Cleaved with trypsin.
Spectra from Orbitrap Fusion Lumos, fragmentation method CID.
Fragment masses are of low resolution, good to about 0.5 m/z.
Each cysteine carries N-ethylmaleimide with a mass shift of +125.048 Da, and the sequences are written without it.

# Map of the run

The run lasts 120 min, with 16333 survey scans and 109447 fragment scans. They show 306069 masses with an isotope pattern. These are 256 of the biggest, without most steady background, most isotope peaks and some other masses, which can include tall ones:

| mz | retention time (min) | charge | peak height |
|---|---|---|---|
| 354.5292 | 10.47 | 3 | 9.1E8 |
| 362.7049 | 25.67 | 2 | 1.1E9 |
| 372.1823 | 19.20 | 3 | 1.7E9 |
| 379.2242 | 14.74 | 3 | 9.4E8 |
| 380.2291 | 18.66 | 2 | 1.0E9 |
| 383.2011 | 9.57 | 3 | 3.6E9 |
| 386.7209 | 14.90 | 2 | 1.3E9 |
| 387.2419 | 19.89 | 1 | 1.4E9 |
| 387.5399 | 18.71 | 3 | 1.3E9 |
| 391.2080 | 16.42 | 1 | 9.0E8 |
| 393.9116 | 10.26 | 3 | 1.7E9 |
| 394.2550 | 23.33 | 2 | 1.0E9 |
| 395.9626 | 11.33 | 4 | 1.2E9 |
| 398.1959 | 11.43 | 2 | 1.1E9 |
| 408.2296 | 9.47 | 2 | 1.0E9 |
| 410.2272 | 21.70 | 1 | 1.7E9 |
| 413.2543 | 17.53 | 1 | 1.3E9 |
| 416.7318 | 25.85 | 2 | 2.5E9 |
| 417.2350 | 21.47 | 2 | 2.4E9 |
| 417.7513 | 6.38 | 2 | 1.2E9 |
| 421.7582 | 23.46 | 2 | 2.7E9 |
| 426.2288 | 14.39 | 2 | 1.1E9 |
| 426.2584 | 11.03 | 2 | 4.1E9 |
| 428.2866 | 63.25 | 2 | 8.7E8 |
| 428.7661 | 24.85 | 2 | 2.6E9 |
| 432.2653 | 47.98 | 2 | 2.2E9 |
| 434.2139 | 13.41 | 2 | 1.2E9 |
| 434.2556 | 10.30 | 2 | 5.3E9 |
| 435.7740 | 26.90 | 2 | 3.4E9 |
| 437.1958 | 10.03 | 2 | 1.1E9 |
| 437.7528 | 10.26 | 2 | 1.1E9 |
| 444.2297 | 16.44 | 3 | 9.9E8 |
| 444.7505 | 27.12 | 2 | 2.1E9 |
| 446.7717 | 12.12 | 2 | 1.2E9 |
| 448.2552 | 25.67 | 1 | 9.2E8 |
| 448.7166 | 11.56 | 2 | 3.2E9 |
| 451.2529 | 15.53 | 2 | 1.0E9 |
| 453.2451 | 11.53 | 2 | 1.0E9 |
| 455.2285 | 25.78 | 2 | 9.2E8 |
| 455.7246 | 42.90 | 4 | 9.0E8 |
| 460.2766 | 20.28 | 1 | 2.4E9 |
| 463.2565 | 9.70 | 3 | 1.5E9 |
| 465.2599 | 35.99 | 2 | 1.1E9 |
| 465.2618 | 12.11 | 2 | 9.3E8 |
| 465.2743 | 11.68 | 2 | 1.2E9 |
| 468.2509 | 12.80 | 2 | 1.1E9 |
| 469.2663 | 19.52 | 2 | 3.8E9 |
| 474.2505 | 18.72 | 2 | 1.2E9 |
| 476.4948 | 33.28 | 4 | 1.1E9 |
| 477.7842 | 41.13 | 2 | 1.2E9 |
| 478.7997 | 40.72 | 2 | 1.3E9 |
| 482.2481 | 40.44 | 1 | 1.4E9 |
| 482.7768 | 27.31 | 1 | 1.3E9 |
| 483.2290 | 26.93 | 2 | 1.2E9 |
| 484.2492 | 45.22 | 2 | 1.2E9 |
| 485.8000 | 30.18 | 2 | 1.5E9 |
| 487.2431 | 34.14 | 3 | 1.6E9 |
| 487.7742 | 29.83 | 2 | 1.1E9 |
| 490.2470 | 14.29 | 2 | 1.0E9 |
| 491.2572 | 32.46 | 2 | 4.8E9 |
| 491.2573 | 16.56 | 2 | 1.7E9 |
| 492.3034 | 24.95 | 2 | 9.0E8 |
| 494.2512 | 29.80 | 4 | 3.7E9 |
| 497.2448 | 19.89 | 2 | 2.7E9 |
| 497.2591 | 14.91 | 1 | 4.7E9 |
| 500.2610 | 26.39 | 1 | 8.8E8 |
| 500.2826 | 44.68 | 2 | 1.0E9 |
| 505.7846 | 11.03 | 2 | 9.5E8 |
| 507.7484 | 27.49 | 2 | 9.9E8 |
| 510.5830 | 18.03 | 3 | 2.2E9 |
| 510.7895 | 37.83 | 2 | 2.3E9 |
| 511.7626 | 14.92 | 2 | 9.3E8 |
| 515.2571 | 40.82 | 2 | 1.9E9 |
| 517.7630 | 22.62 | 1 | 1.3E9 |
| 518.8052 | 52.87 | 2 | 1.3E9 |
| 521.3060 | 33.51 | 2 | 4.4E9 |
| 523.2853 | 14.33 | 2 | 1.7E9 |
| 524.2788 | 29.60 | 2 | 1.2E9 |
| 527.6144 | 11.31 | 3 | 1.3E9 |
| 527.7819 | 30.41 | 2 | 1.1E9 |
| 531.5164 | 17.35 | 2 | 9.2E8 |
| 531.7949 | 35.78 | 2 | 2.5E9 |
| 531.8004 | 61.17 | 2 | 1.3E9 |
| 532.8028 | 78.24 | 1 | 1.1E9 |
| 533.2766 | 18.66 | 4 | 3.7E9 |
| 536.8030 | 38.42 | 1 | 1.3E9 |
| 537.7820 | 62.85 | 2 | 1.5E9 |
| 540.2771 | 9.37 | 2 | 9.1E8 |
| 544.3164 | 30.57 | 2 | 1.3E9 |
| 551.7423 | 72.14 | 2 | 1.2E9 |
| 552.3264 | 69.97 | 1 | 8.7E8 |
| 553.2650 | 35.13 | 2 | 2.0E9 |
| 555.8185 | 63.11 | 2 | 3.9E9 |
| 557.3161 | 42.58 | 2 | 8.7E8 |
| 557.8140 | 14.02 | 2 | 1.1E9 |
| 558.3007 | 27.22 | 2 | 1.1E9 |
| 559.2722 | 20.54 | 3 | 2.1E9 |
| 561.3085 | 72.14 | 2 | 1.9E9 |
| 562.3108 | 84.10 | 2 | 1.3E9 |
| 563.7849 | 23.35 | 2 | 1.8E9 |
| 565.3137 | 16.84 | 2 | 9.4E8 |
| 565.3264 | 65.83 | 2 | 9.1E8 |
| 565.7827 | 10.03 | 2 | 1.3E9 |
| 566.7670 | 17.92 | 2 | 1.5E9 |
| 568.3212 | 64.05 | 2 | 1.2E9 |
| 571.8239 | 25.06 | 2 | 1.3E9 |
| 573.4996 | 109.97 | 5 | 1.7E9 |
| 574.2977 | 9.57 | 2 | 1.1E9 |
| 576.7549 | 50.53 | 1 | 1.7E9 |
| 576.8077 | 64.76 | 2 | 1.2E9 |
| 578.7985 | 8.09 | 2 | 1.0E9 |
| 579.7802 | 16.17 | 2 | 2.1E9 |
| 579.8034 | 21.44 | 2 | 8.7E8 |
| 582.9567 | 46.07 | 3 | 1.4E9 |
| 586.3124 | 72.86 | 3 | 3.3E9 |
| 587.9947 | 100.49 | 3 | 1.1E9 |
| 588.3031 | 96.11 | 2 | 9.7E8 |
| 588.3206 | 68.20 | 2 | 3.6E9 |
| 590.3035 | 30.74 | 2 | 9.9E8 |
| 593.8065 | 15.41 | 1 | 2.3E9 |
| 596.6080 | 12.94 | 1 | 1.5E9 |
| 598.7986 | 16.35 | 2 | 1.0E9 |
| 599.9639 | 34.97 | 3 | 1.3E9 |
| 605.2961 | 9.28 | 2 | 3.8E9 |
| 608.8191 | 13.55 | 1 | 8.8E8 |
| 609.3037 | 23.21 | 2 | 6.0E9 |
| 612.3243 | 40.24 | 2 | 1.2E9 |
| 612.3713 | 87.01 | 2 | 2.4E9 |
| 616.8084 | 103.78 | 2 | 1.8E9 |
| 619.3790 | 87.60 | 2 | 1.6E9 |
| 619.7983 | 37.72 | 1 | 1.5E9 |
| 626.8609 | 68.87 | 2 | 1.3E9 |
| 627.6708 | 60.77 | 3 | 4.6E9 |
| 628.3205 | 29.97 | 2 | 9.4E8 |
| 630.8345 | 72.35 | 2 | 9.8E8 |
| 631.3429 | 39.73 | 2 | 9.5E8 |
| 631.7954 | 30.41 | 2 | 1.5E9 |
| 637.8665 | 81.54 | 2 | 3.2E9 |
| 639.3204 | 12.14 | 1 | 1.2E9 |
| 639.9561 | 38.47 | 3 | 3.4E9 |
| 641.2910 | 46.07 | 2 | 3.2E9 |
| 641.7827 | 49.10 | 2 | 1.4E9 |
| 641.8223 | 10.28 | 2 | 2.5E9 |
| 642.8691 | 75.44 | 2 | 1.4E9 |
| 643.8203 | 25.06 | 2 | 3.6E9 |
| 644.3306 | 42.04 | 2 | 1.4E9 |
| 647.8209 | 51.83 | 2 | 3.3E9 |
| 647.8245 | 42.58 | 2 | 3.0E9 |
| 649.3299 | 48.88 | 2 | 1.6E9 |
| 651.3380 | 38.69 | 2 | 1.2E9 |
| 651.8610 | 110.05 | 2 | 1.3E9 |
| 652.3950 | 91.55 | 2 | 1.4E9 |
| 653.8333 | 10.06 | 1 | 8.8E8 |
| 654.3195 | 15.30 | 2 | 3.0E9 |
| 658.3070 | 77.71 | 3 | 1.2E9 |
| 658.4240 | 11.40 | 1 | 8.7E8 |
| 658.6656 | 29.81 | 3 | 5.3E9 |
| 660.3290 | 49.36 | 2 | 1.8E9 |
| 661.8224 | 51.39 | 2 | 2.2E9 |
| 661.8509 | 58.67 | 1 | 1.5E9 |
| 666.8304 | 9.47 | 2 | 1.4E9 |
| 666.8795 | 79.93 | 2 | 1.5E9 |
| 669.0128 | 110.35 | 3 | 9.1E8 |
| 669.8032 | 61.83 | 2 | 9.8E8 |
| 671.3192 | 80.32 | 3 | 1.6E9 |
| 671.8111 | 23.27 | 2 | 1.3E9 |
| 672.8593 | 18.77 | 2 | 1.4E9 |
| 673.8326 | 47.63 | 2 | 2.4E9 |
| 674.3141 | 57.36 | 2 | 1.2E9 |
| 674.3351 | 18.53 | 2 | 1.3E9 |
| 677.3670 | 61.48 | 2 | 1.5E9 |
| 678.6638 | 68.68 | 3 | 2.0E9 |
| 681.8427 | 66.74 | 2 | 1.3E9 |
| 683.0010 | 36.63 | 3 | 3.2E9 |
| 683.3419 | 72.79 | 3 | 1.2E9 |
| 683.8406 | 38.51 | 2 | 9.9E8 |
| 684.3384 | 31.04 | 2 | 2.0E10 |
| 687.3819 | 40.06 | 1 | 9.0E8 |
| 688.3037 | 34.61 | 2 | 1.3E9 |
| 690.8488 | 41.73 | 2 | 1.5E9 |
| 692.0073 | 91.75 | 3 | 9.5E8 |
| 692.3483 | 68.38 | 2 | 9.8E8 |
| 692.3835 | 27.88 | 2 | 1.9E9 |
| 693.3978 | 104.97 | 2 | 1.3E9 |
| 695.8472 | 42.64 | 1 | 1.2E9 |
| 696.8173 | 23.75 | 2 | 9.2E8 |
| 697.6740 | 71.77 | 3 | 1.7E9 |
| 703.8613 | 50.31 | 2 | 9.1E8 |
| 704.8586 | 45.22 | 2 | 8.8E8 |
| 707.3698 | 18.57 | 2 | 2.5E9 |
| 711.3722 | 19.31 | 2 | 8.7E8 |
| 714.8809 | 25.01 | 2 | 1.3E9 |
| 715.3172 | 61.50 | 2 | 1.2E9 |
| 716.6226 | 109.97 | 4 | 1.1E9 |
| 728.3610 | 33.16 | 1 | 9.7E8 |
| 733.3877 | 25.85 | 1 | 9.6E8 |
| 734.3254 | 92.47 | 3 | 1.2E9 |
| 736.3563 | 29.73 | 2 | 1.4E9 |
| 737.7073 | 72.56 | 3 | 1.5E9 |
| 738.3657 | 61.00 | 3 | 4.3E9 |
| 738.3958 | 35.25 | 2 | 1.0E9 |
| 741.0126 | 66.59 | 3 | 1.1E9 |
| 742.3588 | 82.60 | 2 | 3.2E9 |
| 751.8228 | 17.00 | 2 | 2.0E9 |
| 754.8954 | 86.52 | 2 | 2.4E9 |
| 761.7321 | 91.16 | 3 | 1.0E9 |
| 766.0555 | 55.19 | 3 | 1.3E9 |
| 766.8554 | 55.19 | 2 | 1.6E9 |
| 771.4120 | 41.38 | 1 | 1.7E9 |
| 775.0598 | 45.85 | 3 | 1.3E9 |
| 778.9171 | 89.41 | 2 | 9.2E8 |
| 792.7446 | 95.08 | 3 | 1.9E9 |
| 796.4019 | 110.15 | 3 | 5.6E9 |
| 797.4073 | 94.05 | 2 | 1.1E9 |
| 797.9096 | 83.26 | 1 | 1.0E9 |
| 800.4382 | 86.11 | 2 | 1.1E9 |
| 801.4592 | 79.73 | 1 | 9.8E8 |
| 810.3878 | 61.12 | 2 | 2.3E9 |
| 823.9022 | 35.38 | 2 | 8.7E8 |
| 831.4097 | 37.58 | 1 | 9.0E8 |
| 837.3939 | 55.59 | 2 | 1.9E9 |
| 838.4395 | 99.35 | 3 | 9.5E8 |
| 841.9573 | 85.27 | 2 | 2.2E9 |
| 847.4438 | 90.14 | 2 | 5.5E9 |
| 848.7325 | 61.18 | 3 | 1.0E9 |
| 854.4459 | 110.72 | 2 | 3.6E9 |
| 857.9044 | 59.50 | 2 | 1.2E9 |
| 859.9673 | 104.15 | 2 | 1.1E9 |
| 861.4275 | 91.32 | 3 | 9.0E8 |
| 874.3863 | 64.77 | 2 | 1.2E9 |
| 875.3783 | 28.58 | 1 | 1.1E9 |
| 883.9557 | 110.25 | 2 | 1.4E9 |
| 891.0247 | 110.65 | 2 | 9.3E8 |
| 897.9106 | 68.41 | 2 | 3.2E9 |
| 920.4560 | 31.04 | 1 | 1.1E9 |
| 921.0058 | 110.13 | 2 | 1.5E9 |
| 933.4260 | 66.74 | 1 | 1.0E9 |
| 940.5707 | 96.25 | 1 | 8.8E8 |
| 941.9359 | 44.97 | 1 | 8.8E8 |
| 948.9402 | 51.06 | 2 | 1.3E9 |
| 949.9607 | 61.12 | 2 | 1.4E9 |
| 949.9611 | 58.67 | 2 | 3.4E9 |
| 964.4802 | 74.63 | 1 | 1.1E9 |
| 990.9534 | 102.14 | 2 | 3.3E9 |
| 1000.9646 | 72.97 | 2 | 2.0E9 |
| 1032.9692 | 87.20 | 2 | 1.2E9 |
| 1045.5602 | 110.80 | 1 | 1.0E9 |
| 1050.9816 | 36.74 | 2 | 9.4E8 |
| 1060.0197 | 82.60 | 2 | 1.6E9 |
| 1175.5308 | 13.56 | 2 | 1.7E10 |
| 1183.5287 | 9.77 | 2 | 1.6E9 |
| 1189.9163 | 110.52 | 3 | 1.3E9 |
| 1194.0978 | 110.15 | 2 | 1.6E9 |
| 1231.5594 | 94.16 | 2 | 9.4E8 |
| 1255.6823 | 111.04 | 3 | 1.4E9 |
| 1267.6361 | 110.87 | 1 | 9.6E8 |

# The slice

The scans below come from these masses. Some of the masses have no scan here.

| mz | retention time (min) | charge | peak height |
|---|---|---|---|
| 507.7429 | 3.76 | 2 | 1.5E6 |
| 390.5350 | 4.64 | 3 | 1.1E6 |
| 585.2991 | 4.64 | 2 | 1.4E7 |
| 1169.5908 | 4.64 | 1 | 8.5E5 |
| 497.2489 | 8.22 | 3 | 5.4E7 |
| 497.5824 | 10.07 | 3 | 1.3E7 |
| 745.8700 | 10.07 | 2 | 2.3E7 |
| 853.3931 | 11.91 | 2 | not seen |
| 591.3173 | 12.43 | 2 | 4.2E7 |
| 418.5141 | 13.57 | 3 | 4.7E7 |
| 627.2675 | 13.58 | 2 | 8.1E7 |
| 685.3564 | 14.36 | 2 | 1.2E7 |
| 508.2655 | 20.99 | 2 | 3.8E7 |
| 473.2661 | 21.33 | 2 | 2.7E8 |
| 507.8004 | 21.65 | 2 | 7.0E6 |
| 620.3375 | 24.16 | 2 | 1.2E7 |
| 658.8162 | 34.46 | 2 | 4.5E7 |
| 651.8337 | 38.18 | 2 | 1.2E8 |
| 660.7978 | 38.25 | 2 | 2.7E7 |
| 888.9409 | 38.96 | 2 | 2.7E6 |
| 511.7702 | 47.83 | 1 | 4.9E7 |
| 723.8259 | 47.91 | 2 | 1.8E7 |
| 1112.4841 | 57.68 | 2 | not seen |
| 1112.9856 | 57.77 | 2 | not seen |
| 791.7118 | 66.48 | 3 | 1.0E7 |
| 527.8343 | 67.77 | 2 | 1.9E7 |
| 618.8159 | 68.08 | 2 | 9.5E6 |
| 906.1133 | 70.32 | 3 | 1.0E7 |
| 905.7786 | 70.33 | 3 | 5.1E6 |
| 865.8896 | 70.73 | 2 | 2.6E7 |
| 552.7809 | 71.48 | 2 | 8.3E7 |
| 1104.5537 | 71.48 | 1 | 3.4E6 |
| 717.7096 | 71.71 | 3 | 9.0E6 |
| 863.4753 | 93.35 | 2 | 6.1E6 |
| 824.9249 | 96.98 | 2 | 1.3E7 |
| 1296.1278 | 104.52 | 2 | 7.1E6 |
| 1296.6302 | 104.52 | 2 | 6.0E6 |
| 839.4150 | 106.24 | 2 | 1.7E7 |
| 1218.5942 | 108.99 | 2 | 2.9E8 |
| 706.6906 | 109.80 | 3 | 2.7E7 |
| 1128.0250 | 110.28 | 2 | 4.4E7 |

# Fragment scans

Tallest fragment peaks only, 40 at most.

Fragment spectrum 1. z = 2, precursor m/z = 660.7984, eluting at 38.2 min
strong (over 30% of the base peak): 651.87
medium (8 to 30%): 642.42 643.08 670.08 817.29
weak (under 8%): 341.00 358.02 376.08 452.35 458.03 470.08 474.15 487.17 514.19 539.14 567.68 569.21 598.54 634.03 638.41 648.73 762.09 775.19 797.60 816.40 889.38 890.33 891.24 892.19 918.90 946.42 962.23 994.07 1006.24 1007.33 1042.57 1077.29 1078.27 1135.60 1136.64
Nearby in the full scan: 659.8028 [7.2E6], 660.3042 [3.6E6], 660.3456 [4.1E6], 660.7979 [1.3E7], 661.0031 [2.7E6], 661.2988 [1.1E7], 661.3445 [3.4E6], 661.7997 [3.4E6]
Peak annotations: 341.00 (y3) | 358.02 (b3-NH3) | 470.08 (y4) | 487.17 (b4-NH3) | 539.14 (y9++) | 569.21 (y5) | 634.03 (b5-NH3) | 651.87 (precursor-H2O++) | 670.08 (y6) | 817.29 (y7) | 946.42 (y8) | 962.23 (b8-H2O) | 1077.29 (y9)
Assignment: QDMEFTVEHGK
Confidence: 0.99

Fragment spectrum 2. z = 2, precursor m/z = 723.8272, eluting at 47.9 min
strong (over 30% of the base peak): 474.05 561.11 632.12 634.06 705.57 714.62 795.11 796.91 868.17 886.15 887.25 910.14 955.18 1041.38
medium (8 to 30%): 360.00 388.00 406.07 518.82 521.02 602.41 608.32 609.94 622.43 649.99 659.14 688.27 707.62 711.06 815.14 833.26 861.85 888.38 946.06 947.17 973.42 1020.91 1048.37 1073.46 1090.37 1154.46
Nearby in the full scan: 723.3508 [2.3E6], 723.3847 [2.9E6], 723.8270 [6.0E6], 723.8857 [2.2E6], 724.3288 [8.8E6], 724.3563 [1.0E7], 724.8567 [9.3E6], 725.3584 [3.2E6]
Peak annotations: 360.00 (y3-NH3) | 388.00 (b3-H2O) | 406.07 (b3) | 474.05 (y4) | 521.02 (y9++) | 561.11 (y5) | 632.12 (y6) | 634.06 (b5-H2O) | 659.14 (y11++) | 714.62 (precursor-H2O++) | 795.11 (y7) | 815.14 (b6) | 868.17 (b7-H2O) | 886.15 (b7) | 910.14 (y8) | 955.18 (b8-H2O) | 973.42 (b8) | 1041.38 (y9) | 1154.46 (y10)
Assignment: EYLMDYASPETK
Confidence: 0.99

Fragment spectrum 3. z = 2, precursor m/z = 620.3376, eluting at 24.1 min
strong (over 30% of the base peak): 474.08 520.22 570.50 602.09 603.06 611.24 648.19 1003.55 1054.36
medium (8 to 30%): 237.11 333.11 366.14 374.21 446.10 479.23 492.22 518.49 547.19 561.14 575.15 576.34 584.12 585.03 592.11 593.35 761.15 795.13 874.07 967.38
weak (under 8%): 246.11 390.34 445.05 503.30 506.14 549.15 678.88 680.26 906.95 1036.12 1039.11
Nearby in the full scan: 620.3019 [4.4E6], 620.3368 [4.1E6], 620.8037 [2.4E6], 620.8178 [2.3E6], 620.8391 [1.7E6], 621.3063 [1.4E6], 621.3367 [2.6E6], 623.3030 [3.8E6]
Peak annotations: 237.11 (b2) | 366.14 (b3) | 474.08 (y4) | 479.23 (b4) | 561.14 (y5) | 570.50 (y10++) | 592.11 (b5) | 611.24 (precursor-H2O++) | 648.19 (y6) | 761.15 (y7) | 1003.55 (y9)
Assignment: VHEILSSELGR
Confidence: 0.99

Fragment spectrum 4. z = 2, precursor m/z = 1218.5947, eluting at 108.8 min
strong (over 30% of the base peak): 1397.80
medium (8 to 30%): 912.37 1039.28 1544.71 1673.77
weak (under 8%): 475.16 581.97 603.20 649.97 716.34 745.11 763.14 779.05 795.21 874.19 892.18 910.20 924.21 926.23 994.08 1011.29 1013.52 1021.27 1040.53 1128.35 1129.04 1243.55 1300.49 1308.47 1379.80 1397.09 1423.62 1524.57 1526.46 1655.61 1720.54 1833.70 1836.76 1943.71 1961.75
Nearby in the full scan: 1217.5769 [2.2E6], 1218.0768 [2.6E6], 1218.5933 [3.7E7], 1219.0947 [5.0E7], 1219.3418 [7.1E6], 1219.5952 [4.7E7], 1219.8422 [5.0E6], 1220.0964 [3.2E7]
Peak annotations: 475.16 (y5) | 603.20 (y6) | 716.34 (y7) | 745.11 (b6-H2O) | 763.14 (b6) | 874.19 (b7-H2O) | 892.18 (b7) | 912.37 (y9) | 1011.29 (a8) | 1013.52 (y10) | 1021.27 (b8-H2O) | 1039.28 (b8) | 1128.35 (y11) | 1243.55 (y12) | 1300.49 (y13) | 1308.47 (b11) | 1397.80 (y14) | 1524.57 (b13) | 1544.71 (y15) | 1673.77 (y16) | 1720.54 (b15) | 1833.70 (b16) | 1836.76 (y17) | 1943.71 (b17-H2O) | 1961.75 (b17)
Assignment: ELLDEYEFPGDDTPVIQGSALK
Confidence: 0.99

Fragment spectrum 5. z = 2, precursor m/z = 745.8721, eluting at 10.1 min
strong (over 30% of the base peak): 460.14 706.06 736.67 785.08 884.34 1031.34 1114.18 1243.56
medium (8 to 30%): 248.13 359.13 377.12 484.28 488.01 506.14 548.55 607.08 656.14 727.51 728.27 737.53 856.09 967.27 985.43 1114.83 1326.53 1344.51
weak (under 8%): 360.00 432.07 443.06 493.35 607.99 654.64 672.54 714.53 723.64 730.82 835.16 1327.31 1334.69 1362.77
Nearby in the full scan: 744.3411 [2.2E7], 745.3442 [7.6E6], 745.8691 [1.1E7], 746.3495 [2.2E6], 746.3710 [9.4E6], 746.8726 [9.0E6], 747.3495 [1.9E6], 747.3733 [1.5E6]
Peak annotations: 248.13 (y2) | 359.13 (y3-H2O) | 377.12 (y3) | 432.07 (a4) | 443.06 (b4-NH3) | 460.14 (b4) | 484.28 (b9-H2O++) | 488.01 (y4-H2O) | 493.35 (b9++) | 506.14 (y4) | 607.08 (y5) | 607.99 (y5 isotope) | 656.14 (b6) | 706.06 (y6) | 736.67 (precursor-H2O++) | 785.08 (b7) | 835.16 (y7) | 884.34 (b8) | 967.27 (b9-H2O) | 985.43 (b9) | 1031.34 (y9) | 1114.18 (b10) | 1243.56 (b11) | 1326.53 (b12-H2O) | 1334.69 (y12) | 1344.51 (b12)
Assignment: RSSEPVEVTEETK
Confidence: 0.99

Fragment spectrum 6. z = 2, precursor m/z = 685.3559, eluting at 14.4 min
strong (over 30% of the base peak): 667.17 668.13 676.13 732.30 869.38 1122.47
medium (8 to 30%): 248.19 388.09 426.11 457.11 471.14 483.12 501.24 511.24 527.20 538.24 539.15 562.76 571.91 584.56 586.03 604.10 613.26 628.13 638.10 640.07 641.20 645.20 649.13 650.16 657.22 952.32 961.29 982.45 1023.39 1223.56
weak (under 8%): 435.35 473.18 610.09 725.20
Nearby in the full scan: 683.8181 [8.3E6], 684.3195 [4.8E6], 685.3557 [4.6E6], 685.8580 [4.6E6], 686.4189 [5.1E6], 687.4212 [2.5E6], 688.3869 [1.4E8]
Peak annotations: 248.19 (y2) | 388.09 (b5) | 426.11 (y8-H2O++) | 435.35 (y8++) | 473.18 (a6) | 483.12 (b6-H2O) | 501.24 (b6) | 527.20 (y10++) | 610.09 (a7) | 638.10 (b7) | 645.20 (y6) | 657.22 (y13++) | 676.13 (precursor-H2O++) | 725.20 (b8) | 732.30 (y7) | 869.38 (y8) | 952.32 (b10) | 982.45 (y9) | 1023.39 (b11) | 1122.47 (b12) | 1223.56 (b13)
Assignment: GGSDAIHSNLAVTK
Confidence: 0.99

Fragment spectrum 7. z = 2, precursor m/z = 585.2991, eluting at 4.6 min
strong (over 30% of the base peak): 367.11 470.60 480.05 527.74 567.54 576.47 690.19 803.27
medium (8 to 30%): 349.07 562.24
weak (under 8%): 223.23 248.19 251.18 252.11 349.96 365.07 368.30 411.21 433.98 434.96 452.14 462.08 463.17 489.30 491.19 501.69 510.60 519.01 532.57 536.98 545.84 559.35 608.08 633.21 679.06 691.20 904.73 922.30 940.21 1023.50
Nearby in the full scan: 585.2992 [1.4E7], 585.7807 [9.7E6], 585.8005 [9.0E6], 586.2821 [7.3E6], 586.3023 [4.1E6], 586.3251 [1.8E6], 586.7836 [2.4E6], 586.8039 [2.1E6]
Peak annotations: 248.19 (y2) | 349.07 (b3-H2O) | 367.11 (b3) | 368.30 (b3 isotope) | 433.98 (y4) | 452.14 (a4) | 462.08 (b4-H2O) | 463.17 (b4-NH3) | 470.60 (y10++) | 480.05 (b4) | 491.19 (y5) | 519.01 (b5-H2O) | 527.74 (y11++) | 536.98 (b5) | 562.24 (y6) | 576.47 (precursor-H2O++) | 608.08 (b6) | 633.21 (y7) | 679.06 (b7) | 690.19 (y8) | 691.20 (y8 isotope) | 803.27 (y9) | 940.21 (y10) | 1023.50 (b11)
Assignment: DNHIGAAGSVTK
Confidence: 0.99

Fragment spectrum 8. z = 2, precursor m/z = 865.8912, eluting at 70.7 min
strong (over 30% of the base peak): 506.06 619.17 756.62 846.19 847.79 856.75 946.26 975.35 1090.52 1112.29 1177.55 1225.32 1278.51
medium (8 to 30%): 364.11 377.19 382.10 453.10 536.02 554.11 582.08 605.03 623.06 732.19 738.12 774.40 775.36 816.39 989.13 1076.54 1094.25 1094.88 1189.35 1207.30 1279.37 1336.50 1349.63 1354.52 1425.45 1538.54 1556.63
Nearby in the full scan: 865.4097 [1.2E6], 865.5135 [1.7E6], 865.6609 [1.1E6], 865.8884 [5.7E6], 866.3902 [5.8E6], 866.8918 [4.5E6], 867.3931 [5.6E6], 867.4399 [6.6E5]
Peak annotations: 364.11 (b3-H2O) | 377.19 (y3) | 382.10 (b3) | 453.10 (b4) | 506.06 (y4) | 536.02 (b5-H2O) | 554.11 (b5) | 619.17 (y5) | 623.06 (b6-H2O) | 732.19 (y6) | 738.12 (b7-H2O) | 756.62 (y13++) | 846.19 (y7) | 856.75 (precursor-H2O++) | 975.35 (y8) | 1090.52 (y9) | 1094.25 (b10-H2O) | 1112.29 (b10) | 1177.55 (y10) | 1207.30 (b11-H2O) | 1225.32 (b11) | 1278.51 (y11) | 1279.37 (y11 isotope) | 1336.50 (b12-H2O) | 1349.63 (y12) | 1354.52 (b12) | 1425.45 (b13) | 1538.54 (b14-H2O) | 1556.63 (b14)
Assignment: MSYATSDENIIEAMR
Confidence: 0.99

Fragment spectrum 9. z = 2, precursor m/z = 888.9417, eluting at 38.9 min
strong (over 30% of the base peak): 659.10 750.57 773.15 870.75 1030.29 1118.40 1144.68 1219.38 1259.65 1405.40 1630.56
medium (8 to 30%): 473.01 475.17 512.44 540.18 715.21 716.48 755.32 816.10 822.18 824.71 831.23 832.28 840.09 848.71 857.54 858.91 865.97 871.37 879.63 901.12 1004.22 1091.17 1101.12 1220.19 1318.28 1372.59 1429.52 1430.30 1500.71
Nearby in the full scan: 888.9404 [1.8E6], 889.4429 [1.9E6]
Peak annotations: 475.17 (y4) | 659.10 (y6) | 715.21 (y13++) | 750.57 (y14++) | 755.32 (y7-H2O) | 773.15 (y7) | 832.28 (y15++) | 879.63 (precursor-H2O++) | 901.12 (y8) | 1004.22 (b9) | 1030.29 (y9) | 1118.40 (b10) | 1144.68 (y10) | 1259.65 (y11) | 1372.59 (y12) | 1429.52 (y13) | 1500.71 (y14) | 1630.56 (b15)
Assignment: IYAGLDNEQNPSSQIK
Confidence: 0.99

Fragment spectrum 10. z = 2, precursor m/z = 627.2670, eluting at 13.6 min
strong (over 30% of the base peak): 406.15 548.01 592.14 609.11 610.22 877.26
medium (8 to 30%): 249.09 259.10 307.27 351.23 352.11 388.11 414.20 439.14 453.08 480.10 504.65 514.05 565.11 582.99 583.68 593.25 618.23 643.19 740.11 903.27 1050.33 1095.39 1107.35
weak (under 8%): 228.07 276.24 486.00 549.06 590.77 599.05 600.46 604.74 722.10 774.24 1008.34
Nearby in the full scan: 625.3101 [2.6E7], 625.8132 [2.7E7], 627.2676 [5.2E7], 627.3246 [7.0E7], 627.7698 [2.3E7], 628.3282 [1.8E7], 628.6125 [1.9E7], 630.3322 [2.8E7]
Peak annotations: 228.07 (b3-H2O) | 351.23 (y3) | 439.14 (y7++) | 480.10 (y4) | 504.65 (y8++) | 514.05 (b5) | 548.01 (y9++) | 583.68 (y10++) | 618.23 (precursor-H2O++) | 643.19 (b6) | 774.24 (b7) | 877.26 (y7) | 903.27 (b8) | 1008.34 (y8) | 1050.33 (b9) | 1095.39 (y9) | 1107.35 (b10)
Assignment: SASMHEMEFGK
Confidence: 0.99

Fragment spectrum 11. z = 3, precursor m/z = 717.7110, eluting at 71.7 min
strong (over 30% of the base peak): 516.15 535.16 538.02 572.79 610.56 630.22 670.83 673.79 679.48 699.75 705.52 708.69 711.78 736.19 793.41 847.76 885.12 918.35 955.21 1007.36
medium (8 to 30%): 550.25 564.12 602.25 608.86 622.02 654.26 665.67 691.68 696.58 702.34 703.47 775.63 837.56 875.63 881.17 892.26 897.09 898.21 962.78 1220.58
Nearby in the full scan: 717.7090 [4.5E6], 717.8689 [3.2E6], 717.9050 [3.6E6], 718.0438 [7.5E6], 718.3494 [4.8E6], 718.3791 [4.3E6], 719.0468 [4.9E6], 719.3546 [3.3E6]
Peak annotations: 516.15 (b11++) | 535.16 (y5) | 572.79 (b12++) | 630.22 (b13++) | 708.69 (b15++) | 711.78 (precursor-H2O+++) | 736.19 (y7) | 793.41 (y8) | 837.56 (y17++ or b18++) | 892.26 (y9) | 918.35 (b10) | 1007.36 (y10)
Assignment: GLHGLSAPANLLDVGNSGTTTR
Confidence: 0.90

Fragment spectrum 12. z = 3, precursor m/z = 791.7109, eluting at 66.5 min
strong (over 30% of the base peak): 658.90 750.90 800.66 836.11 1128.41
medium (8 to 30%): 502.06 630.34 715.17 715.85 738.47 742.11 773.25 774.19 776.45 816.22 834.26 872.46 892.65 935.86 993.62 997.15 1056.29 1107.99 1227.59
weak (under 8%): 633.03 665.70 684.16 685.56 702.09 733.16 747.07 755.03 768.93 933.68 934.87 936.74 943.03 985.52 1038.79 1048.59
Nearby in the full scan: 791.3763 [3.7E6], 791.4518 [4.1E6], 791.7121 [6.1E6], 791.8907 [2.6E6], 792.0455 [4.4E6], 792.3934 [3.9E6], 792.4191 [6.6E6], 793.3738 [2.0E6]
Peak annotations: 502.06 (b4) | 630.34 (y11++) | 658.90 (y12++) | 684.16 (b6-H2O) | 702.09 (b6) | 715.17 (y13++) | 747.07 (b14++) | 750.90 (y14++) | 773.25 (b7) | 800.66 (y15++) | 836.11 (y16++) | 872.46 (b8) | 892.65 (y17++) | 935.86 (y18++) | 993.62 (y19++) | 1107.99 (y20++) | 1128.41 (y10-NH3) | 1227.59 (b12)
Assignment: TGCDSLAVAIGNQHGVYTSEPK selected as M+1
Confidence: 0.99

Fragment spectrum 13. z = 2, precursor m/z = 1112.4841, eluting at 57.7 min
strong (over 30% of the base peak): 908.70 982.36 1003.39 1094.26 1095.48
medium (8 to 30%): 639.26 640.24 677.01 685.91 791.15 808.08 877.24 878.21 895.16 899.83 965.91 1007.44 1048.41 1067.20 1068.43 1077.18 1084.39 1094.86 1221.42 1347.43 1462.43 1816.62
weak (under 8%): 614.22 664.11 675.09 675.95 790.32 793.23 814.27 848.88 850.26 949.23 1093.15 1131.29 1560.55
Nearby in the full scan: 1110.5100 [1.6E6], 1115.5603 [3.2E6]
Peak annotations: 664.11 (y6) | 793.23 (y7) | 877.24 (b7) | 878.21 (b7 isotope) | 899.83 (y16-H2O++) | 908.70 (y16++) | 982.36 (y17++) | 1003.39 (y9) | 1093.15 (b9) | 1131.29 (y10) | 1221.42 (b10) | 1347.43 (y12) | 1462.43 (y13) | 1560.55 (b13) | 1816.62 (y16)
Assignment: MEFPQEDSEQPLEAETSEK
Confidence: 0.90

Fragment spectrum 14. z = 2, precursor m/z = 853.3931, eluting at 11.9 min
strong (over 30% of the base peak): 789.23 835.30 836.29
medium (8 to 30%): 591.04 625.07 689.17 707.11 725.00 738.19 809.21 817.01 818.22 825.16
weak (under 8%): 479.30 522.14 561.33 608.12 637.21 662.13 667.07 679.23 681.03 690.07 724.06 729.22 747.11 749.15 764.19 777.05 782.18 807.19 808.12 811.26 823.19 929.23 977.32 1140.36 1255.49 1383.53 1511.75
Peak annotations: 591.04 (y6) | 729.22 (b6) | 777.05 (y8) | 825.16 (y15++) | 929.23 (b8) | 977.32 (y10) | 1140.36 (y11) | 1255.49 (y12) | 1383.53 (y13)
Assignment: GHQQDYSLSVSGGNEK
Confidence: 0.99

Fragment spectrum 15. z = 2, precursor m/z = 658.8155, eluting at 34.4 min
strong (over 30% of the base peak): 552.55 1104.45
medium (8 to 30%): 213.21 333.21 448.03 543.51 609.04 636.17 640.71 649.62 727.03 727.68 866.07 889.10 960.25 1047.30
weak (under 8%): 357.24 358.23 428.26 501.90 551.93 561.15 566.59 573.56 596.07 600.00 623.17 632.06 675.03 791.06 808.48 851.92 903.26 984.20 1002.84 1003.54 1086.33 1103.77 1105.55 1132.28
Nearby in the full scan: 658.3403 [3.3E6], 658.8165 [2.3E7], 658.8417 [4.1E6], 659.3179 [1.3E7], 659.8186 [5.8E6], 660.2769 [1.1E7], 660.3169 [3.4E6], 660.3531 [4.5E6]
Peak annotations: 213.21 (b2) | 333.21 (y3) | 357.24 (b4) | 448.03 (y4) | 552.55 (y10++) | 561.15 (y5) | 609.04 (y11++) | 649.62 (precursor-H2O++) | 675.03 (y6) | 903.26 (y7) | 960.25 (y8) | 984.20 (b9) | 1047.30 (y9) | 1086.33 (y10-H2O) | 1104.45 (y10) | 1105.55 (y10 isotope)
Assignment: VIGSGCNLDSAR
Confidence: 0.99

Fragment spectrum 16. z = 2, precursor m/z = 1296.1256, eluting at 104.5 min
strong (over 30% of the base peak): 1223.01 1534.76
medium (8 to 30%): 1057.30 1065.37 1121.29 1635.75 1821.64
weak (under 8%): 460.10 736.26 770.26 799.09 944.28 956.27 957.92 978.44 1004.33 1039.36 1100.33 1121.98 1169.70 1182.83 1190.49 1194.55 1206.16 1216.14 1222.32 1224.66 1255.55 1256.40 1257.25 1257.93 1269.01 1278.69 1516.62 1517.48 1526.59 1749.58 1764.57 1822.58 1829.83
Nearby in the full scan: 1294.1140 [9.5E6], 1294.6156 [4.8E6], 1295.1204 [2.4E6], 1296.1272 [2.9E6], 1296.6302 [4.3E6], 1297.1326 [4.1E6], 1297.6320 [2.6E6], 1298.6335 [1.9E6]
Peak annotations: 460.10 (y4) | 736.26 (y6) | 770.26 (b6) | 956.27 (b8) | 978.44 (y9) | 1004.33 (y18++) | 1039.36 (b9-H2O) | 1057.30 (b9) | 1065.37 (y10) | 1182.83 (y21++) | 1194.55 (y11) | 1255.55 (a11) | 1516.62 (y14-H2O) | 1526.59 (b13) | 1534.76 (y14) | 1635.75 (y15) | 1764.57 (y16) | 1821.64 (y17) | 1822.58 (y17 isotope)
Assignment: LIEVEWGETPENESGGQYLAELK
Confidence: 0.99

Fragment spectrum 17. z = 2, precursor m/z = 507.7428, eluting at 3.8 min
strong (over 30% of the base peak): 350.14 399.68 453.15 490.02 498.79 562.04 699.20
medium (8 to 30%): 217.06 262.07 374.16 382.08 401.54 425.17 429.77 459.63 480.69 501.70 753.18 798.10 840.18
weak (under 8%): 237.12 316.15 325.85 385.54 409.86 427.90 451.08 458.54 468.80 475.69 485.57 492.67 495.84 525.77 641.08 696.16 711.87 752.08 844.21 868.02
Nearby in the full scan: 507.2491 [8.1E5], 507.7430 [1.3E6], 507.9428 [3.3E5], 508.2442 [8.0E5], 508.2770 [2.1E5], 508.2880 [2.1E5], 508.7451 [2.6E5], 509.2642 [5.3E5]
Peak annotations: 217.06 (b2) | 316.15 (b3) | 350.14 (y6++) | 374.16 (y3) | 399.68 (y7++) | 425.17 (a4) | 453.15 (b4) | 498.79 (precursor-H2O++) | 562.04 (y5) | 641.08 (b6) | 699.20 (y6) | 798.10 (y7) | 840.18 (b8)
Assignment: SEVHGMAQR
Confidence: 0.99

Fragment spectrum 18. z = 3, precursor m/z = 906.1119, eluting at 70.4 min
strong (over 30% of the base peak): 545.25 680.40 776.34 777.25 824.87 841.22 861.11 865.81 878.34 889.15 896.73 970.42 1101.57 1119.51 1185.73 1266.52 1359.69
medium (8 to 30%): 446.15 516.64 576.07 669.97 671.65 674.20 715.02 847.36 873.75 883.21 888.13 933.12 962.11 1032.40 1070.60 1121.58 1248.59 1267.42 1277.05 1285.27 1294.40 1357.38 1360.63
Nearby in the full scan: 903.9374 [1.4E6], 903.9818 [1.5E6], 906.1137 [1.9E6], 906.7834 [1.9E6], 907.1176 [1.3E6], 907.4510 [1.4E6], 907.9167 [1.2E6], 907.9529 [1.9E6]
Peak annotations: 576.07 (y5) | 669.97 (b12-H2O++) | 680.40 (y12++) | 776.34 (y7) | 777.25 (y7 isotope) | 889.15 (y8) | 970.42 (b17++) | 1070.60 (b19++) | 1185.73 (b21++) | 1285.27 (b23++) | 1359.69 (y12) | 1360.63 (y12 isotope)
Assignment: NREVVADEDLTNPNMQISLTEAQK selected as M+1
Confidence: 0.90

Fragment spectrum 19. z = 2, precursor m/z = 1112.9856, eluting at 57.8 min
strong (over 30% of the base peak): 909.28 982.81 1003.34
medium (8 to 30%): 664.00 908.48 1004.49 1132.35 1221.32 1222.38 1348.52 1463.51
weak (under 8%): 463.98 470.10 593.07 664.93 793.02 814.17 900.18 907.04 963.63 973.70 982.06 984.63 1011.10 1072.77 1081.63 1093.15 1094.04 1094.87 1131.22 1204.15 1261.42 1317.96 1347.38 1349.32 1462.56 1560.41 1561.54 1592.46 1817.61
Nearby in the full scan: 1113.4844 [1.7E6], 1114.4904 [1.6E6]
Compared with scan 13, this peptide measures about 1.00 Da heavier. Shared peaks include that scan's b9, y6, y9 and y17++.
Peak annotations: 463.98 (y4) | 593.07 (y5) | 664.00 (y6) | 664.93 (y6 isotope) | 909.28 (y16++) | 982.81 (y17++) | 1003.34 (y9) | 1004.49 (y9 isotope) | 1093.15 (b9) | 1132.35 (y10) | 1222.38 (b10) | 1261.42 (y11) | 1348.52 (y12) | 1349.32 (y12 isotope) | 1463.51 (y13) | 1561.54 (b13) | 1592.46 (y14) | 1817.61 (y16)
Assignment: MEFPQEDSEQ[+0.9840]PLEAETSEK
Confidence: 0.50
Competing matches: MEFPQEDSEQPLEAETSEK selected as M+1 [0.35]
Either deamidation, or the instrument picked a heavier isotope.

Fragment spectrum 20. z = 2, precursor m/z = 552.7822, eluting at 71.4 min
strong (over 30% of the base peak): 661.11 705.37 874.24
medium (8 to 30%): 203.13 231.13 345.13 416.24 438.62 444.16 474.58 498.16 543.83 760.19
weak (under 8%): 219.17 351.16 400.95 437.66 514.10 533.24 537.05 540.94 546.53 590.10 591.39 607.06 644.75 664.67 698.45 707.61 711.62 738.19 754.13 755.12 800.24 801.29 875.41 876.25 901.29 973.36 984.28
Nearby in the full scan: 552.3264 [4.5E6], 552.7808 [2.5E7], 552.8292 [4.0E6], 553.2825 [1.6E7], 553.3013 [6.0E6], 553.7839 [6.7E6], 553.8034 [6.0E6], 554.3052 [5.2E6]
Peak annotations: 203.13 (a2) | 231.13 (b2) | 345.13 (b3) | 351.16 (y3) | 416.24 (a4) | 437.66 (y7++) | 444.16 (b4) | 498.16 (y4) | 543.83 (precursor-H2O++) | 590.10 (b5-NH3) | 607.06 (b5) | 661.11 (y5) | 754.13 (b6) | 760.19 (y6) | 874.24 (y7) | 875.41 (y7 isotope) | 901.29 (b7) | 973.36 (y8)
Assignment: MVNVYFFGK
Confidence: 0.99

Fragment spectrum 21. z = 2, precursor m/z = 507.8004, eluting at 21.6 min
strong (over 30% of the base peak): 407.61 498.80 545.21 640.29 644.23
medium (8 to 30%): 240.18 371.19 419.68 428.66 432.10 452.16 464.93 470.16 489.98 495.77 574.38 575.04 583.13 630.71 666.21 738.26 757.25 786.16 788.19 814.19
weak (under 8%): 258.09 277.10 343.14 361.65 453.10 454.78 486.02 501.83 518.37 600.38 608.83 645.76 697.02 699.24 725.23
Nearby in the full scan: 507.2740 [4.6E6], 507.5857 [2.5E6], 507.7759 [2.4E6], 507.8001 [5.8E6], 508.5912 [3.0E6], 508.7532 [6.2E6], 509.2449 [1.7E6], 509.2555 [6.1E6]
Peak annotations: 258.09 (b3) | 343.14 (a4) | 371.19 (b4) | 428.66 (y8++) | 432.10 (y4) | 452.16 (b5-H2O) | 470.16 (b5) | 498.80 (precursor-H2O++) | 545.21 (y5) | 583.13 (b6) | 644.23 (y6) | 757.25 (y7)
Assignment: ASVLVINNGK
Confidence: 0.99

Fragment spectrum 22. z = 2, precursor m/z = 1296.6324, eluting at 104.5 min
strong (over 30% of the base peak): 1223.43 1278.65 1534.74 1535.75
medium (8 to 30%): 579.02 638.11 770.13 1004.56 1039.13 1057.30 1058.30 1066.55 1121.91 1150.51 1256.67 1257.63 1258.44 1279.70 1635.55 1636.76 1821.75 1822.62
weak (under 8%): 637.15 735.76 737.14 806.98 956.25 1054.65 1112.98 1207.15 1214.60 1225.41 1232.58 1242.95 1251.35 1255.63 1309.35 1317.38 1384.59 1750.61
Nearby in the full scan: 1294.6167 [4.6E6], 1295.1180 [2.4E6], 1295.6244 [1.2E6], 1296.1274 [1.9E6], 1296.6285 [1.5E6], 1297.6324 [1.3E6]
Peak annotations: 770.13 (b6) | 956.25 (b8) | 1004.56 (y18++) | 1039.13 (b9-H2O) | 1057.30 (b9) | 1534.74 (y14) | 1635.55 (y15) | 1821.75 (y17)
Assignment: LIEVEWGETPENESGGQYLAELK selected as M+1
Confidence: 0.60

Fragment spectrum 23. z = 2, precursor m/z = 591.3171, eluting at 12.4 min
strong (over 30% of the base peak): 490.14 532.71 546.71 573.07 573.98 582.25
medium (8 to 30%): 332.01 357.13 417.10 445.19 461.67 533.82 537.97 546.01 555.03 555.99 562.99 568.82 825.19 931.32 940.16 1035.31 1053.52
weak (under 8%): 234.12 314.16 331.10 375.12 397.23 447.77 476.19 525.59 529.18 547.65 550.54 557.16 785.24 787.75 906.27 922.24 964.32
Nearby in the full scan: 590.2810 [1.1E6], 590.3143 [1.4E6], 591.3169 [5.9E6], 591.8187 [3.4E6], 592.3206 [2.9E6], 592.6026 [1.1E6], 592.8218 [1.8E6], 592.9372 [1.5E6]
Peak annotations: 357.13 (b3) | 461.67 (b9++ or y10-H2O++) | 490.14 (b10++) | 546.71 (b11++) | 785.24 (b8) | 825.19 (y9) | 940.16 (y10) | 1035.31 (y11-H2O) | 1053.52 (y11)
Assignment: KIDGSVNAHGIA
Confidence: 0.99

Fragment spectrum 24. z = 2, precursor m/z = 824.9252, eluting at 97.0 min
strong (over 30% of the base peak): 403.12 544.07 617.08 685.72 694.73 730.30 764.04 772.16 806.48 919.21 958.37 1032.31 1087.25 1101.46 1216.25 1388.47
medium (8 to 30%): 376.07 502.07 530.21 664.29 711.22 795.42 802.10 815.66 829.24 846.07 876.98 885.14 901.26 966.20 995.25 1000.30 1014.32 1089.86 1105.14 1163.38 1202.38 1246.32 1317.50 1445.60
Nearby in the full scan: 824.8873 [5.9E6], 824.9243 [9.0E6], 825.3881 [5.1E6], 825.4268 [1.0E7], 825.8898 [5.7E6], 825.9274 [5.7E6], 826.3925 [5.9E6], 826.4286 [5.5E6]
Peak annotations: 403.12 (y3) | 502.07 (y4) | 544.07 (b5-H2O or y9++) | 617.08 (y5) | 694.73 (y12++) | 730.30 (y6) | 802.10 (b7-H2O) | 815.66 (precursor-H2O++) | 829.24 (y7) | 901.26 (b8-H2O) | 919.21 (b8) | 958.37 (y8) | 1014.32 (b9-H2O) | 1032.31 (b9) | 1087.25 (y9) | 1216.25 (y10) | 1246.32 (b11) | 1317.50 (y11) | 1388.47 (y12)
Assignment: LFATEEEVIDVVER
Confidence: 0.99

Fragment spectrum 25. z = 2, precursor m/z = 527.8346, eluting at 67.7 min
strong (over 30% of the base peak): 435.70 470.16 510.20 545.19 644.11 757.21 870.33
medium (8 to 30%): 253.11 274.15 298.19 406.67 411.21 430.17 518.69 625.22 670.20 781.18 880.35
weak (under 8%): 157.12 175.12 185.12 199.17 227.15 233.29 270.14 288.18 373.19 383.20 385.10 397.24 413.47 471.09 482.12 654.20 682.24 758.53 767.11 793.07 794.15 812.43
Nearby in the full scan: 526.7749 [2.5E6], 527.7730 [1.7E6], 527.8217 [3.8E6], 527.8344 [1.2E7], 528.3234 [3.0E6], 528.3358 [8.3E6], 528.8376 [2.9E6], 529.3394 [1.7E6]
Peak annotations: 175.12 (y1) | 185.12 (b2) | 270.14 (a3) | 274.15 (y2) | 298.19 (b3) | 373.19 (y3) | 383.20 (a4) | 411.21 (b4) | 430.17 (y4) | 435.70 (y8++) | 510.20 (b5) | 518.69 (precursor-H2O++) | 545.19 (y5) | 625.22 (b6) | 644.11 (y6) | 682.24 (b7) | 757.21 (y7) | 781.18 (b8) | 870.33 (y8) | 880.35 (b9)
Assignment: ALIIVDGVVR
Confidence: 0.99

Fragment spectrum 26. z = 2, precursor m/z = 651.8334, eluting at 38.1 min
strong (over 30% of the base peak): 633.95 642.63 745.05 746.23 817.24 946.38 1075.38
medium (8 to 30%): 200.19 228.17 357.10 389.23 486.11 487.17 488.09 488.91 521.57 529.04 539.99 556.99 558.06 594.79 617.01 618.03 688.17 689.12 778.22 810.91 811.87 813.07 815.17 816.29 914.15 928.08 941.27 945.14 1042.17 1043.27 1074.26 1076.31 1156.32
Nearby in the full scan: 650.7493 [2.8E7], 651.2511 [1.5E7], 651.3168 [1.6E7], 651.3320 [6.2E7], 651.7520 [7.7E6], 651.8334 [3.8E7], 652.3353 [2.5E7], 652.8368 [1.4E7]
Peak annotations: 389.23 (y3) | 488.09 (y4) | 521.57 (y9++) | 617.01 (b5) | 642.63 (precursor-H2O++) | 815.17 (b7) | 914.15 (b8) | 1042.17 (y9) | 1043.27 (b9) | 1156.32 (b10)
Assignment: MEDIQPTVELK
Confidence: 0.80

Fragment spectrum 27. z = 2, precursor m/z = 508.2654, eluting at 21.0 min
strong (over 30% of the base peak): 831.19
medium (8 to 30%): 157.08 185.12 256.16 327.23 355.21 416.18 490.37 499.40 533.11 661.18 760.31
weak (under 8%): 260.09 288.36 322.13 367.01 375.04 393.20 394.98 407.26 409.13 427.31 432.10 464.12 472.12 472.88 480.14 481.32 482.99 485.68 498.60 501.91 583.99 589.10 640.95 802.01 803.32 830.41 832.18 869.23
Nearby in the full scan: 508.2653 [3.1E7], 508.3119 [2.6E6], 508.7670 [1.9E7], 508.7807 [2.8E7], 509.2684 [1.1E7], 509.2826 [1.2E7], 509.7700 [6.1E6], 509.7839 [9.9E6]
Peak annotations: 157.08 (a2) | 185.12 (b2) | 256.16 (b3) | 327.23 (a4) | 355.21 (b4) | 375.04 (y2) | 416.18 (y7++) | 432.10 (y3) | 472.88 (y8++) | 499.40 (precursor-H2O++) | 533.11 (y4) | 661.18 (y5) | 760.31 (y6) | 831.19 (y7) | 832.18 (y7 isotope) | 869.23 (b8)
Assignment: ALAVQTGCK
Confidence: 0.99

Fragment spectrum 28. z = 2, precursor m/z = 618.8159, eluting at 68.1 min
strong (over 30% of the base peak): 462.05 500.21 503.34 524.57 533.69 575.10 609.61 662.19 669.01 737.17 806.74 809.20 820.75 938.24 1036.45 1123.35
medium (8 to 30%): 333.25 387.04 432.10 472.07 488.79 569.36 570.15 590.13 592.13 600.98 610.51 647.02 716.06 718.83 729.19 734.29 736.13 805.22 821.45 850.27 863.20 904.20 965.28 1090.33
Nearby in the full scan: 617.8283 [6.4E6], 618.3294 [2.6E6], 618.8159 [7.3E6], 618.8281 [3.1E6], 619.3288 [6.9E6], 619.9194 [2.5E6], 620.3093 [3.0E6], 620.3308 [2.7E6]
Peak annotations: 462.05 (y3) | 533.69 (y8++) | 575.10 (y4 or b5) | 609.61 (precursor-H2O++) | 662.19 (y5) | 809.20 (y6) | 904.20 (b8) | 938.24 (y7) | 1090.33 (b9) | 1123.35 (y9)
Assignment: LGQEFSIEWK
Confidence: 0.99

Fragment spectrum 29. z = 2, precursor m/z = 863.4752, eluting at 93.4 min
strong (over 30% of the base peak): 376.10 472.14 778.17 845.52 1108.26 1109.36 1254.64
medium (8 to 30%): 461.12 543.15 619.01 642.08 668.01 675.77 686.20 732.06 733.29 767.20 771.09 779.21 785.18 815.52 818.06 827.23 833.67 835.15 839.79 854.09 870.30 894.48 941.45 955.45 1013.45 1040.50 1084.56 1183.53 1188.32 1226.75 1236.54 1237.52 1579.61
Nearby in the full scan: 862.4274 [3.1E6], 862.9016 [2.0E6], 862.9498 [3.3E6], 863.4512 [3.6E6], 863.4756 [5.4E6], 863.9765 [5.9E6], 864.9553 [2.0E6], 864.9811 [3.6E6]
Peak annotations: 472.14 (y4) | 543.15 (y5) | 642.08 (y6) | 686.20 (b7) | 767.20 (b8-H2O) | 771.09 (y7) | 778.17 (y15++) | 785.18 (b8) | 870.30 (y8) | 941.45 (y9) | 955.45 (b10) | 1040.50 (y10) | 1084.56 (b11) | 1183.53 (b12) | 1226.75 (y12) | 1236.54 (b13-H2O) | 1254.64 (b13) | 1579.61 (b16)
Assignment: VAPMTSVVAVEVAPDLK
Confidence: 0.99

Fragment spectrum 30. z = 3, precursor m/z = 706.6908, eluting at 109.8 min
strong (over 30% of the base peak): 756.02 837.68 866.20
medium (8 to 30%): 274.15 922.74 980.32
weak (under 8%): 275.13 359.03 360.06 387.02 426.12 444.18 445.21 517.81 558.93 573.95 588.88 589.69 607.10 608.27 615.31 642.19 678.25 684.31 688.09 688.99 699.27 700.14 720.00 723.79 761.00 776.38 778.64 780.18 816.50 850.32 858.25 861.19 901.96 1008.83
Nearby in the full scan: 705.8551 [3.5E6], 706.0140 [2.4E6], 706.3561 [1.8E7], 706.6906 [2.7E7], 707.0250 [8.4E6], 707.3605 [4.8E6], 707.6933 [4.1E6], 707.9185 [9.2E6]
Peak annotations: 274.15 (b3) | 359.03 (a4) | 387.02 (b4) | 426.12 (b5-H2O) | 607.10 (b6) | 756.02 (y13++) | 837.68 (y14++) | 866.20 (y15++) | 922.74 (y16++) | 980.32 (y17++)
Assignment: TGDLGYIDEDGFLFLTGRK selected as M+1
Confidence: 0.99

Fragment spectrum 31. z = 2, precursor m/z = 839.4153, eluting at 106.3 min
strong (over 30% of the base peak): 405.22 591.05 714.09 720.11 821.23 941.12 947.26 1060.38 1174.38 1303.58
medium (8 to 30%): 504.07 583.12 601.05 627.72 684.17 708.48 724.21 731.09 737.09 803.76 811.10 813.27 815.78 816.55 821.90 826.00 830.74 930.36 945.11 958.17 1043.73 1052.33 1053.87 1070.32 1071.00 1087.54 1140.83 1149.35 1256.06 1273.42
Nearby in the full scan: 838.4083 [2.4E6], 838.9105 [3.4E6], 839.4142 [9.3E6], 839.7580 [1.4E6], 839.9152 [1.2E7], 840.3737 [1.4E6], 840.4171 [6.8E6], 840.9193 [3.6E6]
Peak annotations: 405.22 (y3) | 504.07 (b5) | 591.05 (y4) | 601.05 (b6-NH3) | 714.09 (b7-NH3) | 720.11 (y5) | 731.09 (b7) | 737.09 (y12++) | 930.36 (a9 or y7-NH3) | 947.26 (y7) | 958.17 (b9) | 1060.38 (y8) | 1070.32 (b10-NH3) | 1087.54 (b10) | 1174.38 (y9) | 1273.42 (b11) | 1303.58 (y10)
Assignment: GFGLENLNLEWTER
Confidence: 0.99

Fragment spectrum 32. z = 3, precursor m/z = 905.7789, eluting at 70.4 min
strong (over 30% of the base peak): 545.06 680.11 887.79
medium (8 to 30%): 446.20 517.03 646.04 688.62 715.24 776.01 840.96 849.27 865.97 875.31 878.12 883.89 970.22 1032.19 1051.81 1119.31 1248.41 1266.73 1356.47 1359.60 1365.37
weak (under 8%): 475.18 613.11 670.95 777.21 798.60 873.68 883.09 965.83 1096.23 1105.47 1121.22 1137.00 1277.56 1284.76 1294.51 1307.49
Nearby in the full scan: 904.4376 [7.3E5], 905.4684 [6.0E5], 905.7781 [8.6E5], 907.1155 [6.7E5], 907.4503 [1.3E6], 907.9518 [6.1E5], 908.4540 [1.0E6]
Peak annotations: 475.18 (y4) | 680.11 (y12++) | 840.96 (b15-H2O++) | 970.22 (b17++) | 1121.22 (b20++) | 1356.47 (b12) | 1359.60 (y12)
Assignment: NREVVADEDLTNPNMQISLTEAQK
Confidence: 0.60

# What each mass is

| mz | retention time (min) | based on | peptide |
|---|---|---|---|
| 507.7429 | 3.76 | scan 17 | SEVHGMAQR |
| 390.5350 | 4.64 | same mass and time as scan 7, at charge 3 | DNHIGAAGSVTK |
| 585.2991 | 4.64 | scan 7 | DNHIGAAGSVTK |
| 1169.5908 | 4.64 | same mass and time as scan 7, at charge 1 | DNHIGAAGSVTK |
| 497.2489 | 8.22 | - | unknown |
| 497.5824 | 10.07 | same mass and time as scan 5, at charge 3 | RSSEPVEVTEETK |
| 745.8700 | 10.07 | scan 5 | RSSEPVEVTEETK |
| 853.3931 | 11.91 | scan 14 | GHQQDYSLSVSGGNEK |
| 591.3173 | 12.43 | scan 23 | KIDGSVNAHGIA |
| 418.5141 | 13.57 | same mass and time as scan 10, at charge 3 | SASMHEMEFGK |
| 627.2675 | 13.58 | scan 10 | SASMHEMEFGK |
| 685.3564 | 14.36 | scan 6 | GGSDAIHSNLAVTK |
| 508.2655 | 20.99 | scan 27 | ALAVQTGCK |
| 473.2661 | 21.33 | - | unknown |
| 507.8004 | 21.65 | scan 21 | ASVLVINNGK |
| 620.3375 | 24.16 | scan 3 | VHEILSSELGR |
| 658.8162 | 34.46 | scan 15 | VIGSGCNLDSAR |
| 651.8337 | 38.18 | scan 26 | MEDIQPTVELK (uncertain) |
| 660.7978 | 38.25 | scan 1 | QDMEFTVEHGK |
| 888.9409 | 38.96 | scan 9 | IYAGLDNEQNPSSQIK |
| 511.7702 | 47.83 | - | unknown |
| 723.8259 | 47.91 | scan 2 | EYLMDYASPETK |
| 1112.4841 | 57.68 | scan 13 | MEFPQEDSEQPLEAETSEK |
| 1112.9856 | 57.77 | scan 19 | MEFPQEDSEQ[+0.9840]PLEAETSEK (uncertain) |
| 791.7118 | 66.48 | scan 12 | TGCDSLAVAIGNQHGVYTSEPK selected as M+1 |
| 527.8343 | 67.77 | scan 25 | ALIIVDGVVR |
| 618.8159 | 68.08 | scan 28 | LGQEFSIEWK |
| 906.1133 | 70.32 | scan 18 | NREVVADEDLTNPNMQISLTEAQK selected as M+1 |
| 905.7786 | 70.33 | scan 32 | NREVVADEDLTNPNMQISLTEAQK (uncertain) |
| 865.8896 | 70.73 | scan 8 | MSYATSDENIIEAMR |
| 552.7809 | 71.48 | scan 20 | MVNVYFFGK |
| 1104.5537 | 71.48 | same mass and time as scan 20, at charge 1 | MVNVYFFGK |
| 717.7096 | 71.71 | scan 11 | GLHGLSAPANLLDVGNSGTTTR |
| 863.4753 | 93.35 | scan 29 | VAPMTSVVAVEVAPDLK |
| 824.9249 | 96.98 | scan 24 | LFATEEEVIDVVER |
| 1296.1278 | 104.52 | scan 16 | LIEVEWGETPENESGGQYLAELK |
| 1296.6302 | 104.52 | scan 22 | LIEVEWGETPENESGGQYLAELK selected as M+1 (uncertain) |
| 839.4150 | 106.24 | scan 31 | GFGLENLNLEWTER |
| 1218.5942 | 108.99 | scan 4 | ELLDEYEFPGDDTPVIQGSALK |
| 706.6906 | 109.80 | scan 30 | TGDLGYIDEDGFLFLTGRK selected as M+1 |
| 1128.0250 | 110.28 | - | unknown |